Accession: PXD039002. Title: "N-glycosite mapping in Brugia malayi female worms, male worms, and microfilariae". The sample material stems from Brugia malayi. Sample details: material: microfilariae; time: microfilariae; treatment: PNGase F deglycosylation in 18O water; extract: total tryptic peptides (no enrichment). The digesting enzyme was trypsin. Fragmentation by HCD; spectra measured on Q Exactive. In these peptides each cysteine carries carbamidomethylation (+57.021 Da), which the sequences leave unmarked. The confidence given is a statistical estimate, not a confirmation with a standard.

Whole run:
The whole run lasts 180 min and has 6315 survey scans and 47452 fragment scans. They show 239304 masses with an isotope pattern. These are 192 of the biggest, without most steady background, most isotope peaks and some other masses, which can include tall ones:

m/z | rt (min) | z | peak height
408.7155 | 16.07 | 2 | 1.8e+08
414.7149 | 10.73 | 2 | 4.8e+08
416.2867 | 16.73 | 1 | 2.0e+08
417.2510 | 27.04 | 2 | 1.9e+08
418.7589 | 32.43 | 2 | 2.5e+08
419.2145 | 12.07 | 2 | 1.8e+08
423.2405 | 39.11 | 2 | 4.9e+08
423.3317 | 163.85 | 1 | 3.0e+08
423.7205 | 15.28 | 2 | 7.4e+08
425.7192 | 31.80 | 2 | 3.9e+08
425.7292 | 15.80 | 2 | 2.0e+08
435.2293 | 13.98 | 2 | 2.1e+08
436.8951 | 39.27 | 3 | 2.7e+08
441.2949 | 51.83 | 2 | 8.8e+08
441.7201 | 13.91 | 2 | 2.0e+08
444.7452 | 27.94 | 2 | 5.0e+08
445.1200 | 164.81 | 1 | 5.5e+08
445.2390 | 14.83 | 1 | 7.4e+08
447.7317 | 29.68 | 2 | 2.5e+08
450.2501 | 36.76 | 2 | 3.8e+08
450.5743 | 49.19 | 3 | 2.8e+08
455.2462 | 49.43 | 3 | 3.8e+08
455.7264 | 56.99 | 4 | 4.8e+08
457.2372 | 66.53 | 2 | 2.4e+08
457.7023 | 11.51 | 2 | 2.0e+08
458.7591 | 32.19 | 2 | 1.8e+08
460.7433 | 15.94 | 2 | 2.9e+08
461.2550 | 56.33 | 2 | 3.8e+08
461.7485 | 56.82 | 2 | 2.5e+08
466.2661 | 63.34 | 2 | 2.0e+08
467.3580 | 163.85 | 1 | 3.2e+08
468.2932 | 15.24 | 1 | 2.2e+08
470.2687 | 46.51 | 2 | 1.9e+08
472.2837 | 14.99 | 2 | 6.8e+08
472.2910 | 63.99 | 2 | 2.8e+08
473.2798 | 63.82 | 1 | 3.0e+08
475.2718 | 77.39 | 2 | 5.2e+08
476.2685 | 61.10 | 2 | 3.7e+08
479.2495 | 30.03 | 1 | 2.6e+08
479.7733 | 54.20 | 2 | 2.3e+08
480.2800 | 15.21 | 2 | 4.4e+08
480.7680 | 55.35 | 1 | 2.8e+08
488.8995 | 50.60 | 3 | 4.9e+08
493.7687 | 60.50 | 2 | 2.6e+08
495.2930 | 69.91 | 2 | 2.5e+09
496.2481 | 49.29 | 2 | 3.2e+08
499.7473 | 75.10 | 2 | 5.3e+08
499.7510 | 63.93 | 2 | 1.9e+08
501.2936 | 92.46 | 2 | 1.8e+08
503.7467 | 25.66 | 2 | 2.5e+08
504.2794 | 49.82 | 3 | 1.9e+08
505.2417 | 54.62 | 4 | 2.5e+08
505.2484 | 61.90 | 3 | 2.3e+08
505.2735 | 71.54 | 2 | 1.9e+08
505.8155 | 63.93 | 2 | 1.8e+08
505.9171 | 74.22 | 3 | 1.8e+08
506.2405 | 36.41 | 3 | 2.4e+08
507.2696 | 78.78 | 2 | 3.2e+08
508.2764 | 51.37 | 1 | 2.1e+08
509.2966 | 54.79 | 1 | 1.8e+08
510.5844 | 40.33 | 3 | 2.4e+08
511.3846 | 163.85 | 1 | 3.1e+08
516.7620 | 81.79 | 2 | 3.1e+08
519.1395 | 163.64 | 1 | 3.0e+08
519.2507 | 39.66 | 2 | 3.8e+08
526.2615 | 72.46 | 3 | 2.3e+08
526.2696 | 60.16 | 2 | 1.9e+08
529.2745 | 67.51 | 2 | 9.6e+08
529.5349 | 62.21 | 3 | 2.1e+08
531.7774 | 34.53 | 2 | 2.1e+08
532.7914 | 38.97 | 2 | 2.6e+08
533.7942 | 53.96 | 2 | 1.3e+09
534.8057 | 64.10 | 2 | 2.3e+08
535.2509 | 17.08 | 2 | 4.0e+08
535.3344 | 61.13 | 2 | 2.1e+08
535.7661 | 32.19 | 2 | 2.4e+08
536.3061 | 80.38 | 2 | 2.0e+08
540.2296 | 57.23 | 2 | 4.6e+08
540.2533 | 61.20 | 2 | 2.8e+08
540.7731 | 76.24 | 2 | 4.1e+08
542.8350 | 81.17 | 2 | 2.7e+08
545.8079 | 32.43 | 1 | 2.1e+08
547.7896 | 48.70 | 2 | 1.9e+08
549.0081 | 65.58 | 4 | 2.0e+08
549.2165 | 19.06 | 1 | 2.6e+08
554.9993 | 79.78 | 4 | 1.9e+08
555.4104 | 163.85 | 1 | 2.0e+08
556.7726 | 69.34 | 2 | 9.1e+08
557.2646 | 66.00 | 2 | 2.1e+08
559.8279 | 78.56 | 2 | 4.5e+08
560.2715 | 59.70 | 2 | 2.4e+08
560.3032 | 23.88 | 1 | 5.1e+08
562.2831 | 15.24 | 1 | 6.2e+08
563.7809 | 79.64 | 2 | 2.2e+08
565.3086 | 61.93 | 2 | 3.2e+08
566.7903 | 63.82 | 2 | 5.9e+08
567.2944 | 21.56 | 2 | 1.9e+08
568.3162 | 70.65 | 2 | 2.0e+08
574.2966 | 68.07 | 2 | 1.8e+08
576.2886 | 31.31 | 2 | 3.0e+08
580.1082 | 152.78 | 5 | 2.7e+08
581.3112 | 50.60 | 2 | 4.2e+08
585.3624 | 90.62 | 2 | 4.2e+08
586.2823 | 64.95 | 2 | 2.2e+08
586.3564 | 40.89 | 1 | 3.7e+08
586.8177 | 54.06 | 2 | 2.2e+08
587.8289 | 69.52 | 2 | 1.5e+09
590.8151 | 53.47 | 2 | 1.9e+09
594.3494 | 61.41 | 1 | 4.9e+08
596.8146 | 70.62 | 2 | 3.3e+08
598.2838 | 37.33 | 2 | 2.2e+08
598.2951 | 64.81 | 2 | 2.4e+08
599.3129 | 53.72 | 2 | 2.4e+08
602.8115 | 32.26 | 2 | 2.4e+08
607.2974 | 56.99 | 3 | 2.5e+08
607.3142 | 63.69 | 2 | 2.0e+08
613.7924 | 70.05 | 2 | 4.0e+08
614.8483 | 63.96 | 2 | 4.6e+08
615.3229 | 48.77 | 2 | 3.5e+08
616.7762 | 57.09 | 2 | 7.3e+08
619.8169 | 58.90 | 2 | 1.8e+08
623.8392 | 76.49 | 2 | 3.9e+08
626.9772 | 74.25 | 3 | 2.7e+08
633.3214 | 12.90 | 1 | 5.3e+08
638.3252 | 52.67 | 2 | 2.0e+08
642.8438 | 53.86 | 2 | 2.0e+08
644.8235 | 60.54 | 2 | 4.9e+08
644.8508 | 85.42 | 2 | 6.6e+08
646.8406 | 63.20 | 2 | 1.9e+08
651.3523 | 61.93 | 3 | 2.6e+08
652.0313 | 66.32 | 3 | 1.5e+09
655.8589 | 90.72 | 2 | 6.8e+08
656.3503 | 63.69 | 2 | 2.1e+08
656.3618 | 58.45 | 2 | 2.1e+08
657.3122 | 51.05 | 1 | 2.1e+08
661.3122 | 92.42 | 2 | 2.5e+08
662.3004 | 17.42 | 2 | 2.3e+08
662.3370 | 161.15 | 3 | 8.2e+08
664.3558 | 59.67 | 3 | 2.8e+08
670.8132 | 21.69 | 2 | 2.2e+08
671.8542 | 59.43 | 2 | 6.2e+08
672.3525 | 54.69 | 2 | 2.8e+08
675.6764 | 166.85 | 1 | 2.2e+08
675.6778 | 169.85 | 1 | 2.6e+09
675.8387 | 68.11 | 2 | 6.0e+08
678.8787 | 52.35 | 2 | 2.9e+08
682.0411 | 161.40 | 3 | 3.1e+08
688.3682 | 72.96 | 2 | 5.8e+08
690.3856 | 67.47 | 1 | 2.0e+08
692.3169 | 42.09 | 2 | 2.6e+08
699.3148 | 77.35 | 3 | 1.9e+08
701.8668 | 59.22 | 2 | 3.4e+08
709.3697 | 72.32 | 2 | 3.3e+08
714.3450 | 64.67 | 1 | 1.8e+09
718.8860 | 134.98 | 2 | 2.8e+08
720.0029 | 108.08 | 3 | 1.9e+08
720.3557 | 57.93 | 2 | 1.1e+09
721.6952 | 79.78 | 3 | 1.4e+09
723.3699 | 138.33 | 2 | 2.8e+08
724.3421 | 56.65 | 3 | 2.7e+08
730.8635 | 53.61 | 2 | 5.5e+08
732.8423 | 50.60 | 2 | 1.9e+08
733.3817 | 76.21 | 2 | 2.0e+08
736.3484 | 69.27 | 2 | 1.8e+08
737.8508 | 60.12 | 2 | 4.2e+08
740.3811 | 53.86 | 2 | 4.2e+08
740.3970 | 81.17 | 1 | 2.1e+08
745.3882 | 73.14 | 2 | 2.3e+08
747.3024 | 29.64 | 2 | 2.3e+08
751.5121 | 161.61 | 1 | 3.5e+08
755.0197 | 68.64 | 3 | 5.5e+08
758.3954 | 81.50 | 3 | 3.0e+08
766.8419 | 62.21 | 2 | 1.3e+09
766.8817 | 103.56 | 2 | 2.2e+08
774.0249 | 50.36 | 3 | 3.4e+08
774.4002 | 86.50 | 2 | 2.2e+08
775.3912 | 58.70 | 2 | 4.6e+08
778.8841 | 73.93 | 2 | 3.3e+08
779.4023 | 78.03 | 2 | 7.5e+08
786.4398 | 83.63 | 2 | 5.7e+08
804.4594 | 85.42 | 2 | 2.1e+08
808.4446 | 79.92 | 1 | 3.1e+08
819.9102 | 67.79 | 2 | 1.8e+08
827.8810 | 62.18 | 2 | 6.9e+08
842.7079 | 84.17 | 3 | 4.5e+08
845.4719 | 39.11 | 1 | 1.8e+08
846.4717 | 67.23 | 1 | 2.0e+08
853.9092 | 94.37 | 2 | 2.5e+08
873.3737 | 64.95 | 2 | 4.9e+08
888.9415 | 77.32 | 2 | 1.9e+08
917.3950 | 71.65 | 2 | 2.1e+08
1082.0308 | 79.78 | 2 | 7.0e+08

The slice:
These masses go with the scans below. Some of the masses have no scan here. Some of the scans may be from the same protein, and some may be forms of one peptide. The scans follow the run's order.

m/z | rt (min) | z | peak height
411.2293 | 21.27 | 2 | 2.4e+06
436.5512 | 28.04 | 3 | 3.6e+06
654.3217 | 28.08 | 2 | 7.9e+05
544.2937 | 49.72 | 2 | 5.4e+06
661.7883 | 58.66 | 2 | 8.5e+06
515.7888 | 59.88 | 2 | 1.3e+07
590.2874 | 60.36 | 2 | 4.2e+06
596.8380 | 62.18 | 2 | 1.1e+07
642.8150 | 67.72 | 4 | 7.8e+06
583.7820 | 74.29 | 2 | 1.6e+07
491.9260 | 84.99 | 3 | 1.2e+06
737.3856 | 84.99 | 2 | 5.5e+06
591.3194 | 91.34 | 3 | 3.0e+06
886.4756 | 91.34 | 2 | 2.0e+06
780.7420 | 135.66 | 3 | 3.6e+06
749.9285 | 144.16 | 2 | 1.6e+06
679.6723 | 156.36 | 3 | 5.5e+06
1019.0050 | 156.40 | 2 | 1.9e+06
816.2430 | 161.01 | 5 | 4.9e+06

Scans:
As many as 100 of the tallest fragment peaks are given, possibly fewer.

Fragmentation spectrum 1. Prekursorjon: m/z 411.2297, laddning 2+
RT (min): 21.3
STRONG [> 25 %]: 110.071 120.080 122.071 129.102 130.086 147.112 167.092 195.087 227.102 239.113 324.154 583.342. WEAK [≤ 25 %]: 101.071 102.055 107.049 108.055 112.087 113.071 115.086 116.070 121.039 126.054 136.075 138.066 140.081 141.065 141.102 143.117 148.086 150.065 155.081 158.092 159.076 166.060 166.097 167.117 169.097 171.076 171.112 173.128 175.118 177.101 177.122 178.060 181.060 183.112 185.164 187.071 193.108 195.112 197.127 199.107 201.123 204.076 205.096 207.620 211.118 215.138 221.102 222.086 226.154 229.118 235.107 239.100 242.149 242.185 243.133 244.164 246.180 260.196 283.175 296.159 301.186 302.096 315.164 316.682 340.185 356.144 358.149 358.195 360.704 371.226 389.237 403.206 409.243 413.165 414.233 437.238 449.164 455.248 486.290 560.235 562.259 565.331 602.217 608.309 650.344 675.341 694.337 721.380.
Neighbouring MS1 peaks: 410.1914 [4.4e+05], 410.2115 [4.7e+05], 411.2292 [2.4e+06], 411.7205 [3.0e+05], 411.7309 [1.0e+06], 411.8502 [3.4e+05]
Ranked matches:
- THPPELK - very high
From: Small nuclear ribonucleoprotein G (bma-snr-7, A0A0I9N7Z1)
Peak assignments:
m/z 102.055: imm(E)
m/z 110.071: imm(H)
m/z 129.102: y1-18
m/z 130.086: y1-17
m/z 147.112: y1
m/z 211.118: a2
m/z 221.102: b2-18
m/z 239.113: b2
m/z 242.185: y2-18
m/z 260.196: y2
m/z 324.154: internal PPE
m/z 340.185: internal PEL
m/z 360.704: y6^2
m/z 371.226: y3-18
m/z 389.237: y3
m/z 437.238: internal PPEL
m/z 486.290: y4
m/z 562.259: b5
m/z 565.331: y5-18
m/z 583.342: y5
m/z 675.341: b6

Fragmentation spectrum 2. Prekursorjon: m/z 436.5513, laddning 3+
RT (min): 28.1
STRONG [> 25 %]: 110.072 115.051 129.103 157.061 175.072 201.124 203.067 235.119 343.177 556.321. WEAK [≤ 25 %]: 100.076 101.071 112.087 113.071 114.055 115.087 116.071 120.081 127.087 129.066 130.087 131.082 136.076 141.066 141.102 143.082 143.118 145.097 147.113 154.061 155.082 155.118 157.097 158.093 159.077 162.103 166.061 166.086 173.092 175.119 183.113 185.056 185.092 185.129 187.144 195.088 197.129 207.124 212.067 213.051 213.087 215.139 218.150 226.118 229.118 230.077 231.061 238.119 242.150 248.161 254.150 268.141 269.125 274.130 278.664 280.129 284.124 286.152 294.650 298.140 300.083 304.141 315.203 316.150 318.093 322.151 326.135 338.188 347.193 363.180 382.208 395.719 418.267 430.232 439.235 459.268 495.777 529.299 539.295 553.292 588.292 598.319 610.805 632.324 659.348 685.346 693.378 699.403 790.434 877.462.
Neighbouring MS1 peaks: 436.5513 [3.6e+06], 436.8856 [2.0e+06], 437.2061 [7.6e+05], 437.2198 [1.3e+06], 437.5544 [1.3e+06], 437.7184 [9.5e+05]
Ranked matches:
- SDDLSPHPGVQR - very high
From: Bm5116 (Bm1_29220, A0A0K0JHL4)
Peak assignments:
m/z 101.071: imm(Q)
m/z 110.072: imm(H)
m/z 112.087: imm(R-17)
m/z 158.093: y1-17
m/z 175.072: a2
m/z 175.119: y1
m/z 185.056: b2-18
m/z 203.067: b2
m/z 254.150: internal PGV
m/z 278.664: y5^2
m/z 286.152: y2-17
m/z 298.140: internal DLS-18
m/z 300.083: b3-18
m/z 304.141: internal SPH-18
m/z 316.150: internal DLS
m/z 318.093: b3
m/z 322.151: internal SPH
m/z 347.193: y6^2
m/z 382.208: internal PGVQ
m/z 395.719: y7^2
m/z 430.232: y8-18^2
m/z 439.235: y8^2
m/z 459.268: y4
m/z 495.777: y9^2
m/z 539.295: y5-17
m/z 553.292: y10^2
m/z 556.321: y5
m/z 610.805: y11^2
m/z 693.378: y6
m/z 790.434: y7
m/z 877.462: y8

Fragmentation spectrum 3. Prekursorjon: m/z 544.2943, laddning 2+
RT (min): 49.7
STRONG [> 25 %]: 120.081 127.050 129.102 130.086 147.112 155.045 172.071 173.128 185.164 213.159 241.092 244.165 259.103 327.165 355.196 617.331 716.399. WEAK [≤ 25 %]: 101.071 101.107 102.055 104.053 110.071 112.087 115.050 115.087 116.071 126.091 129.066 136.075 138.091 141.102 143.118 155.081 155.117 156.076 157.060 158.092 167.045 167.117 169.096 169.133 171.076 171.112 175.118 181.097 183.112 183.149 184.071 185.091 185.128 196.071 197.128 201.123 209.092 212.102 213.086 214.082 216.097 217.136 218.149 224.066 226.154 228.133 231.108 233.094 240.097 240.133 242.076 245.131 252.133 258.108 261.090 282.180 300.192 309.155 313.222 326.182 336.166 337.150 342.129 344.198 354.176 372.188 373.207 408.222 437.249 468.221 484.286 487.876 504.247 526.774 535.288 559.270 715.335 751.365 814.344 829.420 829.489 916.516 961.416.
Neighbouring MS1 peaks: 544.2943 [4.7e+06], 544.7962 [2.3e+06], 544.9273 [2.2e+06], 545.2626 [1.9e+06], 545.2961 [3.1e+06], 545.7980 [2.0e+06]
Ranked matches:
- GNSIVIMEPK - very high
From: Small nuclear ribonucleoprotein G (bma-snr-7, A0A0I9N7Z1)
Peak assignments:
m/z 101.107: imm(K)
m/z 102.055: imm(E)
m/z 104.053: imm(M)
m/z 129.102: y1-18
m/z 130.086: y1-17
m/z 147.112: y1
m/z 155.045: b2-17
m/z 172.071: b2
m/z 173.128: internal SI-28
m/z 183.112: internal SI-18
m/z 185.164: internal IV-28
m/z 201.123: internal SI
m/z 213.159: internal IV
m/z 217.136: internal IM-28
m/z 226.154: y2-18
m/z 231.108: a3
m/z 233.094: internal ME-28
m/z 241.092: b3-18
m/z 242.076: b3-17
m/z 244.165: y2
m/z 245.131: internal IM
m/z 259.103: b3
m/z 261.090: internal ME
m/z 282.180: internal SIV-18
m/z 300.192: internal SIV
m/z 344.198: internal VIM
m/z 354.176: b4-18
m/z 355.196: y3-18
m/z 372.188: b4
m/z 373.207: y3
m/z 504.247: y4
m/z 535.288: p-18^2
m/z 617.331: y5
m/z 716.399: y6
m/z 829.489: y7
m/z 916.516: y8

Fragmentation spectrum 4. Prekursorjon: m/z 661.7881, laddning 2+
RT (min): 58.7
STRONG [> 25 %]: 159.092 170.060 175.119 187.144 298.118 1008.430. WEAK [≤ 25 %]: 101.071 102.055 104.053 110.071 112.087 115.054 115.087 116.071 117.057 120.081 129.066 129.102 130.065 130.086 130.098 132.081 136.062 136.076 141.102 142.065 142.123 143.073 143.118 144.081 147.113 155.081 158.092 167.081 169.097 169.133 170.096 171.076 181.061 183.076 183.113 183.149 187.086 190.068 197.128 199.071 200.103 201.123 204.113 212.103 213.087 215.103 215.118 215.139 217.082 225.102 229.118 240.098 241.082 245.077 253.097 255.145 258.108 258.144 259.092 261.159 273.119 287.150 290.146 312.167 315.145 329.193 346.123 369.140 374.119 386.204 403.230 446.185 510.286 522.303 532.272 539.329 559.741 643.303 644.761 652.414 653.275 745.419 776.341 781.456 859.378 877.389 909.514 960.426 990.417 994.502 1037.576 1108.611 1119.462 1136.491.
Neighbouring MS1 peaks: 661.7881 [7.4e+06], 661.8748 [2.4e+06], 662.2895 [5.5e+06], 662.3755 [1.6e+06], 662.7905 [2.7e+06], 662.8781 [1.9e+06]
Ranked matches:
- WQMTDEELDR - very high
From: Bm5116 (Bm1_29220, A0A0K0JHL4)
Peak assignments:
m/z 101.071: imm(Q)
m/z 102.055: imm(E)
m/z 104.053: imm(M)
m/z 112.087: imm(R-17)
m/z 158.092: y1-17
m/z 159.092: imm(W)
m/z 175.119: y1
m/z 273.119: y2-17
m/z 287.150: a2
m/z 290.146: y2
m/z 298.118: b2-17
m/z 315.145: b2
m/z 346.123: internal TDE
m/z 374.119: internal DEE
m/z 386.204: y3-17
m/z 403.230: y3
m/z 446.185: b3
m/z 532.272: y4
m/z 559.741: y9-18^2
m/z 643.303: y5-18
m/z 653.275: p-17^2
m/z 776.341: y6
m/z 859.378: y7-18
m/z 877.389: y7
m/z 990.417: y8-18
m/z 1008.430: y8
m/z 1119.462: y9-17
m/z 1136.491: y9

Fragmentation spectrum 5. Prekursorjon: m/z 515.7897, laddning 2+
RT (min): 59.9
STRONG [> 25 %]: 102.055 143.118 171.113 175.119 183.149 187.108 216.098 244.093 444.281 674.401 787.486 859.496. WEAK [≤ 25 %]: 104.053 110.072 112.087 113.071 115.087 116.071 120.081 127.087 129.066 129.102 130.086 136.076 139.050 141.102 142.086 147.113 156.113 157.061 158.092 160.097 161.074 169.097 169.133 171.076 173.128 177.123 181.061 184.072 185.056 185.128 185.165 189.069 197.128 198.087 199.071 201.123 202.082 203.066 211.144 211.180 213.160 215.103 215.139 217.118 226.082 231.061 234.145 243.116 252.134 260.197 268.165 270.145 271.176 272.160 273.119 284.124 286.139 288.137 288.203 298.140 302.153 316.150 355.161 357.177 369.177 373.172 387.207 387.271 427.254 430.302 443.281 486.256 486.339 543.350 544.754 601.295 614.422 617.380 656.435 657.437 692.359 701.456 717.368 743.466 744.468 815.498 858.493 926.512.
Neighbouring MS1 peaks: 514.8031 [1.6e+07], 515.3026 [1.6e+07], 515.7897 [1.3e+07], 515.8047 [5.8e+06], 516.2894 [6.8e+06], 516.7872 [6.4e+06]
Ranked matches:
- NEIGMVVIR - very high
From: Small nuclear ribonucleoprotein G (bma-snr-7, A0A0I9N7Z1)
Peak assignments:
m/z 102.055: imm(E)
m/z 104.053: imm(M)
m/z 112.087: imm(R-17)
m/z 158.092: y1-17
m/z 175.119: y1
m/z 216.098: a2
m/z 226.082: b2-18
m/z 244.093: b2
m/z 271.176: y2-17
m/z 288.137: internal GMV
m/z 288.203: y2
m/z 302.153: internal IGM
m/z 357.177: b3
m/z 387.207: internal GMVV
m/z 387.271: y3
m/z 486.339: y4
m/z 617.380: y5
m/z 674.401: y6
m/z 787.486: y7
Another precursor seems to contribute: DVNSAIAVIK [z=2] - y1 147.113, b2 215.103, y2 260.197, y4 430.302, y6 614.422, y7 701.456, y8 815.498

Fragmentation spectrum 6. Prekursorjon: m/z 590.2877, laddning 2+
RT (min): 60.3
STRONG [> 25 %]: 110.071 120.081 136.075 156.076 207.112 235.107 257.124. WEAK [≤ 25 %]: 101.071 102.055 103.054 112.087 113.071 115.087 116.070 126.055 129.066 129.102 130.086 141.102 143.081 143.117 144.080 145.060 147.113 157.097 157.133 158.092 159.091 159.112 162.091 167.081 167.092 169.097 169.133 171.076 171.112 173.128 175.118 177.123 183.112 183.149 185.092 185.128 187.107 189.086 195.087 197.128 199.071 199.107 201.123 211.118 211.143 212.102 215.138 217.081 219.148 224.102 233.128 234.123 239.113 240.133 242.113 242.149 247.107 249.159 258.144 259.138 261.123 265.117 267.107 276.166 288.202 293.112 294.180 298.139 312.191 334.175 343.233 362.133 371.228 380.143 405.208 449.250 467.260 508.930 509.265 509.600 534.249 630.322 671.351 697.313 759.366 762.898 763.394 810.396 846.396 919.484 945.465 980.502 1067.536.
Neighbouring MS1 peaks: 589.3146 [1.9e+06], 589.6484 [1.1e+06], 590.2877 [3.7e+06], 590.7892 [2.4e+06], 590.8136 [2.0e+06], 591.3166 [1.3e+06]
Ranked matches:
- SFVSEYPITH - very high
From: Bm5116 (Bm1_29220, A0A0K0JHL4)
Peak assignments:
m/z 102.055: imm(E)
m/z 110.071: imm(H)
m/z 120.081: imm(F)
m/z 136.075: imm(Y)
m/z 156.076: y1
m/z 159.112: internal VS-28
m/z 169.097: internal VS-18
m/z 183.149: internal PI-28
m/z 187.107: internal VS
m/z 189.086: internal SE-28
m/z 197.128: internal IT-18
m/z 199.071: internal SE-18
m/z 207.112: a2
m/z 211.143: internal PI
m/z 215.138: internal IT
m/z 217.081: internal SE
m/z 233.128: internal YP-28
m/z 235.107: b2
m/z 239.113: y2-18
m/z 257.124: y2
m/z 261.123: internal YP
m/z 265.117: internal EY-28
m/z 293.112: internal EY
m/z 294.180: internal PIT-18
m/z 312.191: internal PIT
m/z 334.175: b3
m/z 362.133: internal SEY-18
m/z 380.143: internal SEY
m/z 449.250: y4-18
m/z 467.260: y4
m/z 630.322: y5
m/z 759.366: y6
m/z 846.396: y7
m/z 945.465: y8

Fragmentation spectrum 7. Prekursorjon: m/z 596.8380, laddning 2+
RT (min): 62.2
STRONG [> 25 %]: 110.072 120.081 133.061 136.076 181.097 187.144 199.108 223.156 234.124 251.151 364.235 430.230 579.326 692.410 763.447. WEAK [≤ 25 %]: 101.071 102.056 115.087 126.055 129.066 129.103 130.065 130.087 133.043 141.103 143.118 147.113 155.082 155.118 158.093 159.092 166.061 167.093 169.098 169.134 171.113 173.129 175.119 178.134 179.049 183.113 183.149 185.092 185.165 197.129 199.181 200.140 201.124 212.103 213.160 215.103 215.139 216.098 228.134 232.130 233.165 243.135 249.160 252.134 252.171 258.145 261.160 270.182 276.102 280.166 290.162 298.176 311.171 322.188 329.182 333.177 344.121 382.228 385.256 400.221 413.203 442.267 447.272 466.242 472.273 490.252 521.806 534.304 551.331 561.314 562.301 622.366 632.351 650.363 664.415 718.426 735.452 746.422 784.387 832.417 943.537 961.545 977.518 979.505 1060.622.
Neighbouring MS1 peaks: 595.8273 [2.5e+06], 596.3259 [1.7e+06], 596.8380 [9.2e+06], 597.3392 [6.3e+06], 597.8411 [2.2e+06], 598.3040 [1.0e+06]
Ranked matches:
- LHITNLAPTVN - very high
From: Bm5116 (Bm1_29220, A0A0K0JHL4)
Peak assignments:
m/z 110.072: imm(H)
m/z 133.061: y1
m/z 215.103: y2-17
m/z 223.156: a2
m/z 232.130: y2
m/z 251.151: b2
m/z 280.166: internal PTV-18
m/z 298.176: internal PTV
m/z 311.171: internal ITN-18
m/z 329.182: internal ITN
m/z 333.177: y3
m/z 364.235: b3
m/z 382.228: b7^2
m/z 400.221: internal TNLA
m/z 413.203: y4-17
m/z 430.230: y4
m/z 442.267: internal ITNL
m/z 447.272: b4-18
m/z 466.242: internal HITN
m/z 472.273: b9-18^2
m/z 521.806: b10-18^2
m/z 551.331: a5
m/z 561.314: b5-18
m/z 562.301: b5-17
m/z 579.326: b5
m/z 664.415: a6
m/z 692.410: b6
m/z 735.452: a7
m/z 746.422: b7-17
m/z 763.447: b7
m/z 943.537: b9-18
m/z 961.545: b9
m/z 1060.622: b10

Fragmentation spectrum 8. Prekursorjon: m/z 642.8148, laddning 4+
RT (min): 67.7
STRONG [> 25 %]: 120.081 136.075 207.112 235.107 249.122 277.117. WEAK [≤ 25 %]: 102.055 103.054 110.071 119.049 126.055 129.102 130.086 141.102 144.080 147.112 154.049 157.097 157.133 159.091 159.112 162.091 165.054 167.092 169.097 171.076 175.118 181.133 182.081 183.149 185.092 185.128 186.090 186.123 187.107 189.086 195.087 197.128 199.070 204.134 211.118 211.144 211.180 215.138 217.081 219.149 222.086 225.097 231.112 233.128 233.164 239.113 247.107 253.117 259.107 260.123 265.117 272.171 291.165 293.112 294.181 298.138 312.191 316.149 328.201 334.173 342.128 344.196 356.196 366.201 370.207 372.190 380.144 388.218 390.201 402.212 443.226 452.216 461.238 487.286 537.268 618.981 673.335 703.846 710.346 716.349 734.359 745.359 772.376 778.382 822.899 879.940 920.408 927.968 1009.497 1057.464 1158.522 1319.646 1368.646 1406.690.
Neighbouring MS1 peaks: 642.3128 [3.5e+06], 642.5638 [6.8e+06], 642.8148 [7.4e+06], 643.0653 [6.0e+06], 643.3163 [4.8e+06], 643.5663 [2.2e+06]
Ranked matches:
- SFVSEYPITHSSFTRPEDVPSGK with an M+1 precursor - very high
From: Bm5116 (Bm1_29220, A0A0K0JHL4)
Peak assignments:
m/z 102.055: imm(E)
m/z 110.071: imm(H)
m/z 120.081: imm(F)
m/z 129.102: y1-18
m/z 130.086: y1-17
m/z 136.075: imm(Y)
m/z 147.112: y1
m/z 157.097: internal PS-28
m/z 183.149: internal PI-28
m/z 185.092: internal PS
m/z 186.123: y2-18
m/z 187.107: y2-17
m/z 189.086: internal SE-28
m/z 197.128: internal VP
m/z 199.070: internal SE-18
m/z 204.134: y2
m/z 207.112: a2
m/z 211.118: internal TH-28
m/z 211.144: internal PI
m/z 215.138: internal IT
m/z 217.081: internal SE
m/z 225.097: internal HS
m/z 231.112: internal FT-18
m/z 235.107: b2
m/z 239.113: internal TH
m/z 249.122: internal FT
m/z 265.117: internal EY-28
m/z 291.165: y3
m/z 293.112: internal EY
m/z 294.181: internal PIT-18
m/z 298.138: internal VSE-18
m/z 312.191: internal PIT
m/z 316.149: internal VSE
m/z 334.173: b3
m/z 342.128: internal PED
m/z 370.207: y4-18
m/z 380.144: internal SEY
m/z 388.218: y4
m/z 487.286: y5
m/z 618.981: y17^3
m/z 673.335: y18^3
m/z 703.846: y13^2
m/z 716.349: y19^3
m/z 745.359: y20^3
m/z 772.376: y14^2
m/z 778.382: y21^3
m/z 822.899: y15^2
m/z 927.968: y17^2
m/z 1009.497: y18^2
m/z 1319.646: y12
m/z 1406.690: y13

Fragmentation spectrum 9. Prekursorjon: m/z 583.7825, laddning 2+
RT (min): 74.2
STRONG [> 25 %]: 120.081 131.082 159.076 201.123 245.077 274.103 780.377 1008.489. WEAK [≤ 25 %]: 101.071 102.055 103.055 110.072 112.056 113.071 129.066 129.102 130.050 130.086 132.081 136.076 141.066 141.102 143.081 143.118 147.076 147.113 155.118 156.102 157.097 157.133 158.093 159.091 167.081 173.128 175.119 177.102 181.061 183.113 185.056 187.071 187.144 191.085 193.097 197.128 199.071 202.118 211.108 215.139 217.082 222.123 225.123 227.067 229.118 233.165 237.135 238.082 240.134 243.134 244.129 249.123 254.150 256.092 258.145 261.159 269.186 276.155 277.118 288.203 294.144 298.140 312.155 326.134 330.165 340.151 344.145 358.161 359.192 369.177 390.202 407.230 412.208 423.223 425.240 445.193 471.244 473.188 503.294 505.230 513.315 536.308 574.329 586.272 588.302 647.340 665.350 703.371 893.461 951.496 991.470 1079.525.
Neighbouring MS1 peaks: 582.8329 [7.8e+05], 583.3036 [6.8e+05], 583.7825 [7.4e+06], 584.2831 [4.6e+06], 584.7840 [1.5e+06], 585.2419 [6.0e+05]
Ranked matches:
- SADLDELFEK - very high
From: Bm5116 (Bm1_29220, A0A0K0JHL4)
Peak assignments:
m/z 102.055: imm(E)
m/z 120.081: imm(F)
m/z 129.102: y1-18
m/z 130.086: y1-17
m/z 131.082: a2
m/z 141.066: b2-18
m/z 147.113: y1
m/z 159.076: b2
m/z 187.071: internal AD
m/z 201.123: internal DL-28
m/z 215.139: internal EL-28
m/z 217.082: internal DE-28
m/z 225.123: internal EL-18
m/z 227.067: internal DE-18
m/z 229.118: internal DL
m/z 233.165: internal LF-28
m/z 243.134: internal EL
m/z 245.077: internal DE
m/z 249.123: internal FE-28
m/z 256.092: b3-18
m/z 258.145: y2-18
m/z 261.159: internal LF
m/z 274.103: b3
m/z 276.155: y2
m/z 277.118: internal FE
m/z 340.151: internal LDE-18
m/z 344.145: internal DLD
m/z 358.161: internal LDE
m/z 369.177: b4-18
m/z 390.202: internal ELF
m/z 423.223: y3
m/z 471.244: internal LDEL
m/z 473.188: internal DLDE
m/z 505.230: internal DELF
m/z 536.308: y4
m/z 647.340: y5-18
m/z 665.350: y5
m/z 780.377: y6
m/z 893.461: y7
m/z 991.470: y8-17
m/z 1008.489: y8
m/z 1079.525: y9

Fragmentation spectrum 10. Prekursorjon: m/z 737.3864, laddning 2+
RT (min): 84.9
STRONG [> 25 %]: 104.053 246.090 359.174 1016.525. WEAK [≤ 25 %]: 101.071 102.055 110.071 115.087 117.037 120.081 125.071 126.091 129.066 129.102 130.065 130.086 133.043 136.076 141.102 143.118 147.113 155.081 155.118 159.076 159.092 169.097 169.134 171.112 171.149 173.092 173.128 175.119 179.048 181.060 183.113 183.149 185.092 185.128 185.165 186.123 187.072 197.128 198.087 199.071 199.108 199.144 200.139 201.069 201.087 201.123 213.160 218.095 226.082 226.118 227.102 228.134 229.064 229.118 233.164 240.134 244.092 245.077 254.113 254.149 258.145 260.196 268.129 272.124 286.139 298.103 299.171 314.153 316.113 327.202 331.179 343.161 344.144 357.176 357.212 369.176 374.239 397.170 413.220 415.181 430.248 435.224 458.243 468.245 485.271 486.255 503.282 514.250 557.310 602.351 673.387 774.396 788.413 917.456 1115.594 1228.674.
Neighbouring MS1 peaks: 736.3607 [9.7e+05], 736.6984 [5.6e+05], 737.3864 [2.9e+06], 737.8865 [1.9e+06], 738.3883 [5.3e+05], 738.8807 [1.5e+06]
Ranked matches:
- MNIVVEDAVENLK - very high
From: Small nuclear ribonucleoprotein G (bma-snr-7, A0A0I9N7Z1)
Peak assignments:
m/z 102.055: imm(E)
m/z 104.053: imm(M)
m/z 129.102: y1-18
m/z 130.086: y1-17
m/z 143.118: internal AV-28
m/z 147.113: y1
m/z 159.076: internal DA-28
m/z 171.112: internal AV
m/z 171.149: internal VV-28
m/z 185.165: internal IV-28
m/z 187.072: internal DA
m/z 199.144: internal VV
m/z 200.139: internal NI-28
m/z 201.123: internal VE-28
m/z 213.160: internal IV
m/z 218.095: a2
m/z 226.082: internal EN-18
m/z 228.134: internal NI
m/z 229.064: b2-17
m/z 229.118: internal VE
m/z 244.092: internal EN
m/z 245.077: internal ED
m/z 246.090: b2
m/z 260.196: y2
m/z 286.139: internal DAV
m/z 298.103: internal EDA-18
m/z 316.113: internal EDA
m/z 327.202: internal NIV
m/z 331.179: a3
m/z 343.161: internal VEN
m/z 344.144: internal VED
m/z 357.176: internal ENL
m/z 357.212: y3-17
m/z 359.174: b3
m/z 374.239: y3
m/z 415.181: internal VEDA
m/z 430.248: a4
m/z 458.243: b4
m/z 485.271: y4-18
m/z 486.255: y4-17
m/z 503.282: y4
m/z 557.310: b5
m/z 602.351: y5
m/z 673.387: y6
m/z 788.413: y7
m/z 917.456: y8
m/z 1016.525: y9
m/z 1115.594: y10
m/z 1228.674: y11

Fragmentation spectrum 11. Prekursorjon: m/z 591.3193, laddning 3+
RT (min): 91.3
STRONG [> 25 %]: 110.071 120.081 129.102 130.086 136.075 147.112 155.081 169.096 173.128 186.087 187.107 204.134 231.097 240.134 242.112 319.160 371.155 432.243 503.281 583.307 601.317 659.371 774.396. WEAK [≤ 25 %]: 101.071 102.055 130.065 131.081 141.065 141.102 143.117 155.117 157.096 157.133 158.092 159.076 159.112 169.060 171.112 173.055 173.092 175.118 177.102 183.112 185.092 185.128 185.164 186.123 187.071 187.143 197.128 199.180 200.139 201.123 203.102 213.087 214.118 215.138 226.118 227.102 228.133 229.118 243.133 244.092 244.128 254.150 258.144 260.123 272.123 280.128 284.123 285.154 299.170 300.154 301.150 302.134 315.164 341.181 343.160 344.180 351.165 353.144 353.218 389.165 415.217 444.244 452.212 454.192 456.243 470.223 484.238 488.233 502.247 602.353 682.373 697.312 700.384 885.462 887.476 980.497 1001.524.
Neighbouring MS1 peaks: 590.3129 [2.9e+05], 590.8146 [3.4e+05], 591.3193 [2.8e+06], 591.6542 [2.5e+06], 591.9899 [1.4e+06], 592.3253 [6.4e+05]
Ranked matches:
- VSATEIVANLN[Deamidated]GVALDGK - very high
From: Bm5116 (Bm1_29220, A0A0K0JHL4)
Peak assignments:
m/z 102.055: imm(E)
m/z 129.102: y1-18
m/z 130.086: y1-17
m/z 147.112: y1
m/z 159.112: a2
m/z 169.096: b2-18
m/z 186.123: y2-18
m/z 187.107: b2
m/z 204.134: y2
m/z 228.133: internal GVA
m/z 240.134: b3-18
m/z 242.112: internal SAT-18
m/z 258.144: b3
m/z 260.123: internal SAT
m/z 272.123: internal N[Deamidated]GV
m/z 285.154: internal VAN
m/z 299.170: internal ANL
m/z 300.154: internal ALD
m/z 301.150: y3-18
m/z 302.134: y3-17
m/z 319.160: y3
m/z 341.181: b4-18
m/z 343.160: internal NLN[Deamidated]
m/z 344.180: internal TEI
m/z 389.165: internal SATE
m/z 415.217: y4-17
m/z 432.243: y4
m/z 444.244: y9^2
m/z 470.223: b5-18
m/z 488.233: b5
m/z 503.281: y5
m/z 583.307: b6-18
m/z 601.317: b6
m/z 602.353: y6
m/z 659.371: y7
m/z 682.373: b7-18
m/z 700.384: b7
m/z 774.396: y8
m/z 885.462: b9
m/z 887.476: y9
m/z 1001.524: y10

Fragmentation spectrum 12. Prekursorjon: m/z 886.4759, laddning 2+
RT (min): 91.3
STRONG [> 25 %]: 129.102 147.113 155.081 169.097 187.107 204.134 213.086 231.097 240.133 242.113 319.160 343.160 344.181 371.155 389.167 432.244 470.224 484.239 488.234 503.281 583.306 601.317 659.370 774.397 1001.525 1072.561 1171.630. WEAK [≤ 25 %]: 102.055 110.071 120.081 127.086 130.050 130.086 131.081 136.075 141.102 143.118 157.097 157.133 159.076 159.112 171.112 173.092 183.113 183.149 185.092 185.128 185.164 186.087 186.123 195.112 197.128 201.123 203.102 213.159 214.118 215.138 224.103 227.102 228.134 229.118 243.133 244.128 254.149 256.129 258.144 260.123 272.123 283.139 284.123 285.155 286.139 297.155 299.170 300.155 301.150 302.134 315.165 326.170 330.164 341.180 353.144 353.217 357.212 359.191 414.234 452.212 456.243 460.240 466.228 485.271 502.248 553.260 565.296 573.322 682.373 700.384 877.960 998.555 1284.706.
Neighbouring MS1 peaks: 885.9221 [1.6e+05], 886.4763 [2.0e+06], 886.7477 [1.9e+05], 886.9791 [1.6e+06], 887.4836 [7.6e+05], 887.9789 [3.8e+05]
The same neutral mass as scan 11, at another charge and at about the same time. Recurring here: scan 11's y1, y2, y3, y4, y5, y7, y8 and y10.
Ranked matches:
- VSATEIVANLN[Deamidated]GVALDGK - very high
From: Bm5116 (Bm1_29220, A0A0K0JHL4)
Peak assignments:
m/z 102.055: imm(E)
m/z 129.102: y1-18
m/z 130.086: y1-17
m/z 131.081: internal SA-28
m/z 143.118: internal VA-28
m/z 147.113: y1
m/z 155.081: internal AT-18
m/z 157.097: internal GV
m/z 157.133: internal AL-28
m/z 159.076: internal SA
m/z 159.112: a2
m/z 169.097: b2-18
m/z 171.112: internal VA
m/z 173.092: internal AT
m/z 185.128: internal AL
m/z 185.164: internal IV-28
m/z 186.087: internal AN
m/z 186.123: y2-18
m/z 187.107: b2
m/z 201.123: internal LN[Deamidated]-28
m/z 203.102: internal TE-28
m/z 204.134: y2
m/z 213.086: internal TE-18
m/z 213.159: internal IV
m/z 215.138: internal EI-28
m/z 228.134: internal NL
m/z 229.118: internal LN[Deamidated]
m/z 231.097: internal TE
m/z 240.133: b3-18
m/z 242.113: internal SAT-18
m/z 243.133: internal EI
m/z 258.144: b3
m/z 260.123: internal SAT
m/z 272.123: internal N[Deamidated]GV
m/z 285.155: internal VAN
m/z 286.139: internal LN[Deamidated]G
m/z 299.170: internal ANL
m/z 300.155: internal ALD
m/z 301.150: y3-18
m/z 302.134: y3-17
m/z 319.160: y3
m/z 326.170: internal TEI-18
m/z 341.180: b4-18
m/z 343.160: internal NLN[Deamidated]
m/z 344.181: internal TEI
m/z 359.191: b4
m/z 389.167: internal SATE
m/z 414.234: y4-18
m/z 432.244: y4
m/z 460.240: a5
m/z 470.224: b5-18
m/z 485.271: y5-18
m/z 488.234: b5
m/z 503.281: y5
m/z 573.322: a6
m/z 583.306: b6-18
m/z 601.317: b6
m/z 659.370: y7
m/z 682.373: b7-18
m/z 700.384: b7
m/z 774.397: y8
m/z 877.960: p-17^2
m/z 998.555: b10
m/z 1001.525: y10
m/z 1072.561: y11
m/z 1171.630: y12
m/z 1284.706: y13

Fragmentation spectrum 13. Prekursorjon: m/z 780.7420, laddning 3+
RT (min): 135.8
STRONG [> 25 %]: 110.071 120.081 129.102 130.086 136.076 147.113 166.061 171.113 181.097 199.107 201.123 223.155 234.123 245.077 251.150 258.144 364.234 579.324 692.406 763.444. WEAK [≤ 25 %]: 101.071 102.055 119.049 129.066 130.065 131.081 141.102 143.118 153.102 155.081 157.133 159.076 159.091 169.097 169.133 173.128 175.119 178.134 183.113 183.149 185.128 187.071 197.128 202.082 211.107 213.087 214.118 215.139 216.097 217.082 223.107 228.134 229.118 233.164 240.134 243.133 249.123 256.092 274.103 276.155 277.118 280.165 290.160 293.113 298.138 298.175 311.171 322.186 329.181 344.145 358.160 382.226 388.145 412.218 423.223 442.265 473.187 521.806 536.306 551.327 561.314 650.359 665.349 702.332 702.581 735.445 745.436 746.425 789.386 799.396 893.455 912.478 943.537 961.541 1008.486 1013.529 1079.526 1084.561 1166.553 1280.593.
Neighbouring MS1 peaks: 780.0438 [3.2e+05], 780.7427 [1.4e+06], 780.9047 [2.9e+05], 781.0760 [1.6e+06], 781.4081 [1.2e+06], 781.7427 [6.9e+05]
Compared with scan 7, this peptide measures about 1147.54 Da heavier. Shared peaks include scan 7's b2, b3, b5, b6, b7, b7^2 and b9. Moved by the same mass: that scan's y1 to 1280.593 (y11 here).
Ranked matches:
- LHITNLAPTVNSADLDELFEK - very high
From: Bm5116 (Bm1_29220, A0A0K0JHL4)
Peak assignments:
m/z 102.055: imm(E)
m/z 110.071: imm(H)
m/z 120.081: imm(F)
m/z 129.102: y1-18
m/z 130.086: y1-17
m/z 131.081: internal SA-28
m/z 141.102: internal AP-28
m/z 147.113: y1
m/z 157.133: internal LA-28
m/z 159.076: internal SA
m/z 169.097: internal AP
m/z 171.113: internal PT-28
m/z 173.128: internal TV-28
m/z 181.097: internal PT-18
m/z 183.113: internal TV-18
m/z 185.128: internal LA
m/z 187.071: internal AD
m/z 197.128: internal IT-18
m/z 199.107: internal PT
m/z 201.123: internal TV
m/z 202.082: internal NS
m/z 214.118: internal VN
m/z 215.139: internal IT
m/z 216.097: internal TN
m/z 217.082: internal DE-28
m/z 223.155: a2
m/z 228.134: internal NL
m/z 229.118: internal DL
m/z 243.133: internal EL
m/z 245.077: internal DE
m/z 249.123: internal FE-28
m/z 251.150: b2
m/z 256.092: internal SAD-18
m/z 258.144: y2-18
m/z 274.103: internal SAD
m/z 276.155: y2
m/z 277.118: internal FE
m/z 280.165: internal PTV-18
m/z 298.175: internal PTV
m/z 311.171: internal ITN-18
m/z 329.181: internal ITN
m/z 344.145: internal DLD
m/z 358.160: internal LDE
m/z 364.234: b3
m/z 382.226: b7^2
m/z 388.145: internal NSAD
m/z 412.218: internal PTVN
m/z 423.223: y3
m/z 442.265: internal ITNL
m/z 473.187: internal DLDE
m/z 521.806: b10-18^2
m/z 536.306: y4
m/z 551.327: a5
m/z 561.314: b5-18
m/z 579.324: b5
m/z 665.349: y5
m/z 692.406: b6
m/z 735.445: a7
m/z 745.436: b7-18
m/z 746.425: b7-17
m/z 763.444: b7
m/z 789.386: y14^2
m/z 893.455: y7
m/z 943.537: b9-18
m/z 961.541: b9
m/z 1008.486: y8
m/z 1079.526: y9
m/z 1166.553: y10
m/z 1280.593: y11

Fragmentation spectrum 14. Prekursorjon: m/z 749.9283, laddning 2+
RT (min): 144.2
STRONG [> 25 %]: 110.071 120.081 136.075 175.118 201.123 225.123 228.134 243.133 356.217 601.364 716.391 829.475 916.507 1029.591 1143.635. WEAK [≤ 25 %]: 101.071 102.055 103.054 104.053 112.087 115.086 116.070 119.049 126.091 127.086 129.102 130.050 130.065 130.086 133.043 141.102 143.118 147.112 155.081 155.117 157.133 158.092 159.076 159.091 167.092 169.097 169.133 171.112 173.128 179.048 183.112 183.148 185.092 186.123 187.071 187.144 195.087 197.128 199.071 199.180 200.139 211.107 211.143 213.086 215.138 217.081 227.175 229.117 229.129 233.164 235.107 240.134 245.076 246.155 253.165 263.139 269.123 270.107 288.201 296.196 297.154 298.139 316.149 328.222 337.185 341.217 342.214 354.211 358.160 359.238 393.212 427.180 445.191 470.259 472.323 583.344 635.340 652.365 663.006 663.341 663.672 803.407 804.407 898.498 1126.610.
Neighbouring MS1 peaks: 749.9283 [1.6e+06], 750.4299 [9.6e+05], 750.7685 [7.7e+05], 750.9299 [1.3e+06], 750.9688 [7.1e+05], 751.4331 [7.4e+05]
Ranked matches:
- [Acetyl]-SLINLSLDEIIAR - very high
From: Bm5116 (Bm1_29220, A0A0K0JHL4)
Peak assignments:
m/z 102.055: a1
m/z 112.087: imm(R-17)
m/z 130.050: b1
m/z 158.092: y1-17
m/z 173.128: internal LS-28
m/z 175.118: y1
m/z 183.112: internal LS-18
m/z 199.180: internal LI-28
m/z 200.139: internal IN-28
m/z 201.123: internal LS
m/z 215.138: a2
m/z 217.081: internal DE-28
m/z 225.123: b2-18
m/z 227.175: internal LI
m/z 228.134: internal IN
m/z 229.117: internal LD
m/z 229.129: y2-17
m/z 243.133: b2
m/z 245.076: internal DE
m/z 246.155: y2
m/z 298.139: internal SLD-18
m/z 316.149: internal SLD
m/z 328.222: a3
m/z 341.217: internal LIN
m/z 342.214: y3-17
m/z 356.217: b3
m/z 358.160: internal LDE
m/z 359.238: y3
m/z 445.191: internal SLDE
m/z 470.259: b4
m/z 472.323: y4
m/z 583.344: b5
m/z 601.364: y5
m/z 652.365: b6-18
m/z 716.391: y6
m/z 829.475: y7
m/z 916.507: y8
m/z 1029.591: y9
m/z 1126.610: y10-17
m/z 1143.635: y10

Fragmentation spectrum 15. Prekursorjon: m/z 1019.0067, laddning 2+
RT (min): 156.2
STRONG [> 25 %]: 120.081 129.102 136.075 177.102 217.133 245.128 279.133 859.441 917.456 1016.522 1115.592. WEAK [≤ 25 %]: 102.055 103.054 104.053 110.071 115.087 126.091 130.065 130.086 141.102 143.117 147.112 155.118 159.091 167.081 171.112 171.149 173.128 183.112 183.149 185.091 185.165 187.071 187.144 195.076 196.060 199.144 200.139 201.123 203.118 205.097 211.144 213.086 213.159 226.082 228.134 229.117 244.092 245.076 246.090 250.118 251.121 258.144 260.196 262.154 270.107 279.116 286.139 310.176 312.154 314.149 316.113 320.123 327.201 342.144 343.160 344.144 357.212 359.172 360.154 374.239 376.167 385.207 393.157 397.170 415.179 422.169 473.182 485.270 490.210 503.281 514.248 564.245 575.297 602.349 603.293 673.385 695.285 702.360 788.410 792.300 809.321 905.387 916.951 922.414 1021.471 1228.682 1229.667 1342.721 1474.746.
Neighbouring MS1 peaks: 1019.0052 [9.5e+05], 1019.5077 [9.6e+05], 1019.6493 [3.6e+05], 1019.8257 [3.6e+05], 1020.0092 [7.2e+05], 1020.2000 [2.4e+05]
Against scan 10, this peptide measures about 563.24 Da heavier. Shared peaks include that scan's y4, y5, y6, y7, y8, y9, y10 and y11. Shifted by that mass: that scan's b2 to 809.321 (b7 here), b3 to 922.414 (b8 here), b4 to 1021.471 (b9 here).
Ranked matches:
- GFDPFMNIVVEDAVENLK - very high
From: Small nuclear ribonucleoprotein G (bma-snr-7, A0A0I9N7Z1)
Peak assignments:
m/z 102.055: imm(E)
m/z 104.053: imm(M)
m/z 120.081: imm(F)
m/z 129.102: y1-18
m/z 130.086: y1-17
m/z 147.112: y1
m/z 177.102: a2
m/z 205.097: b2
m/z 260.196: y2
m/z 286.139: internal DAV
m/z 316.113: internal EDA
m/z 320.123: b3
m/z 327.201: internal NIV
m/z 343.160: internal VEN
m/z 344.144: internal VED
m/z 357.212: y3-17
m/z 359.172: internal MNI
m/z 360.154: internal FDP
m/z 374.239: y3
m/z 376.167: internal PFM
m/z 393.157: internal FMN
m/z 415.179: internal VEDA
m/z 485.270: y4-18
m/z 490.210: internal PFMN
m/z 503.281: y4
m/z 564.245: b5
m/z 602.349: y5
m/z 603.293: internal PFMNI
m/z 673.385: y6
m/z 695.285: b6
m/z 702.360: internal PFMNIV
m/z 788.410: y7
m/z 792.300: b7-17
m/z 809.321: b7
m/z 859.441: y15^2
m/z 905.387: b8-17
m/z 916.951: y16^2
m/z 917.456: y8
m/z 922.414: b8
m/z 1016.522: y9
m/z 1021.471: b9
m/z 1115.592: y10
m/z 1228.682: y11
m/z 1342.721: y12

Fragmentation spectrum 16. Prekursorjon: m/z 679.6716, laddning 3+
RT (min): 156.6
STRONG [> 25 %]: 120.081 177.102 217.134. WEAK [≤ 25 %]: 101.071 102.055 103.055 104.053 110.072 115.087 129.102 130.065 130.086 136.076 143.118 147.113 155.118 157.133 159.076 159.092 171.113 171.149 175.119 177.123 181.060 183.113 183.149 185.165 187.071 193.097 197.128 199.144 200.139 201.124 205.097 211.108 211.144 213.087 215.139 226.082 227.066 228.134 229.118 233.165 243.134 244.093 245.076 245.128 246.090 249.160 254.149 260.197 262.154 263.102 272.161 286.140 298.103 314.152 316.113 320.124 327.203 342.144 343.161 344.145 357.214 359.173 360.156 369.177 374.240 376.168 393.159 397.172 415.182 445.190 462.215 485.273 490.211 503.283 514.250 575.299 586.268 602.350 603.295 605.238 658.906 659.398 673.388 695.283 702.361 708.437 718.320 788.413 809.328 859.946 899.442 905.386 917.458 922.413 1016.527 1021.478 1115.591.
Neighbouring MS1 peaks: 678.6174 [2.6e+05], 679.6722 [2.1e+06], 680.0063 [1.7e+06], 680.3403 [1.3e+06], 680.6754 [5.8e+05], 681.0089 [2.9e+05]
Same neutral mass as scan 15, in a different charge state and at about the same time. Recurring here: scan 15's y3, y4, y5, y6, y7, y8, y9 and y10.
Ranked matches:
- GFDPFMNIVVEDAVENLK - very high
From: Small nuclear ribonucleoprotein G (bma-snr-7, A0A0I9N7Z1)
Peak assignments:
m/z 102.055: imm(E)
m/z 104.053: imm(M)
m/z 120.081: imm(F)
m/z 129.102: y1-18
m/z 130.086: y1-17
m/z 143.118: internal AV-28
m/z 147.113: y1
m/z 159.076: internal DA-28
m/z 171.113: internal AV
m/z 171.149: internal VV-28
m/z 177.102: a2
m/z 187.071: internal DA
m/z 199.144: internal VV
m/z 200.139: internal NI-28
m/z 201.124: internal VE-28
m/z 205.097: b2
m/z 211.108: internal VE-18
m/z 213.087: internal DP
m/z 217.134: internal PF-28
m/z 226.082: internal EN-18
m/z 227.066: internal ED-18
m/z 228.134: internal NI
m/z 229.118: internal VE
m/z 244.093: internal EN
m/z 245.076: internal ED
m/z 245.128: internal PF
m/z 246.090: internal MN
m/z 260.197: y2
m/z 263.102: internal FD
m/z 286.140: internal DAV
m/z 298.103: internal EDA-18
m/z 316.113: internal EDA
m/z 320.124: b3
m/z 327.203: internal NIV
m/z 343.161: internal VEN
m/z 344.145: internal VED
m/z 357.214: y3-17
m/z 359.173: internal MNI
m/z 360.156: internal FDP
m/z 374.240: y3
m/z 376.168: internal PFM
m/z 393.159: internal FMN
m/z 415.182: internal VEDA
m/z 485.273: y4-18
m/z 490.211: internal PFMN
m/z 503.283: y4
m/z 602.350: y5
m/z 603.295: internal PFMNI
m/z 673.388: y6
m/z 695.283: b6
m/z 702.361: internal PFMNIV
m/z 788.413: y7
m/z 809.328: b7
m/z 899.442: y8-18
m/z 905.386: b8-17
m/z 917.458: y8
m/z 922.413: b8
m/z 1016.527: y9
m/z 1021.478: b9
m/z 1115.591: y10

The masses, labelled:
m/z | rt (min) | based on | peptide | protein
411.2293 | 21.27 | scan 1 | THPPELK | bma-snr-7
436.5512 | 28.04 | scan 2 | SDDLSPHPGVQR | Bm5116 (A0A0K0JHL4)
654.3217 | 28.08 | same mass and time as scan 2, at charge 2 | SDDLSPHPGVQR | Bm5116 (A0A0K0JHL4)
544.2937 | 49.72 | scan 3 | GNSIVIMEPK | bma-snr-7
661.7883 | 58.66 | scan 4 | WQMTDEELDR | Bm5116 (A0A0K0JHL4)
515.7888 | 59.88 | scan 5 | NEIGMVVIR | bma-snr-7
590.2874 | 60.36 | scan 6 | SFVSEYPITH | Bm5116 (A0A0K0JHL4)
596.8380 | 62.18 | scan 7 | LHITNLAPTVN | Bm5116 (A0A0K0JHL4)
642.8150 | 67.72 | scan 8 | SFVSEYPITHSSFTRPEDVPSGK with an M+1 precursor | Bm5116 (A0A0K0JHL4)
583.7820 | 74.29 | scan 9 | SADLDELFEK | Bm5116 (A0A0K0JHL4)
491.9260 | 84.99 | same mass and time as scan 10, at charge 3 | MNIVVEDAVENLK | bma-snr-7
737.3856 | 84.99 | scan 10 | MNIVVEDAVENLK | bma-snr-7
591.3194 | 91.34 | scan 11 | VSATEIVANLN[Deamidated]GVALDGK | Bm5116 (A0A0K0JHL4)
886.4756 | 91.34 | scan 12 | VSATEIVANLN[Deamidated]GVALDGK | Bm5116 (A0A0K0JHL4)
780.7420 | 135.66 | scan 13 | LHITNLAPTVNSADLDELFEK | Bm5116 (A0A0K0JHL4)
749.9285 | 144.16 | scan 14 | [Acetyl]-SLINLSLDEIIAR | Bm5116 (A0A0K0JHL4)
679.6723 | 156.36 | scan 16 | GFDPFMNIVVEDAVENLK | bma-snr-7
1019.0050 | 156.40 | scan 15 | GFDPFMNIVVEDAVENLK | bma-snr-7
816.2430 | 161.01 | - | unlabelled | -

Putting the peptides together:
- Scans 1, 3, 5, 10, 15 and 16: 5 peptides of Small nuclear ribonucleoprotein G (bma-snr-7, A0A0I9N7Z1). These scans cover residues 4-10, 33-50 and 55-73 of its 79 residues.
- Scans 2, 4, 6, 7, 8, 9, 11, 12, 13 and 14: 9 peptides of Bm5116 (Bm1_29220, A0A0K0JHL4). These scans cover residues 2-14, 37-59, 73-84, 99-119, 146-163 and 222-231 of its 252 residues.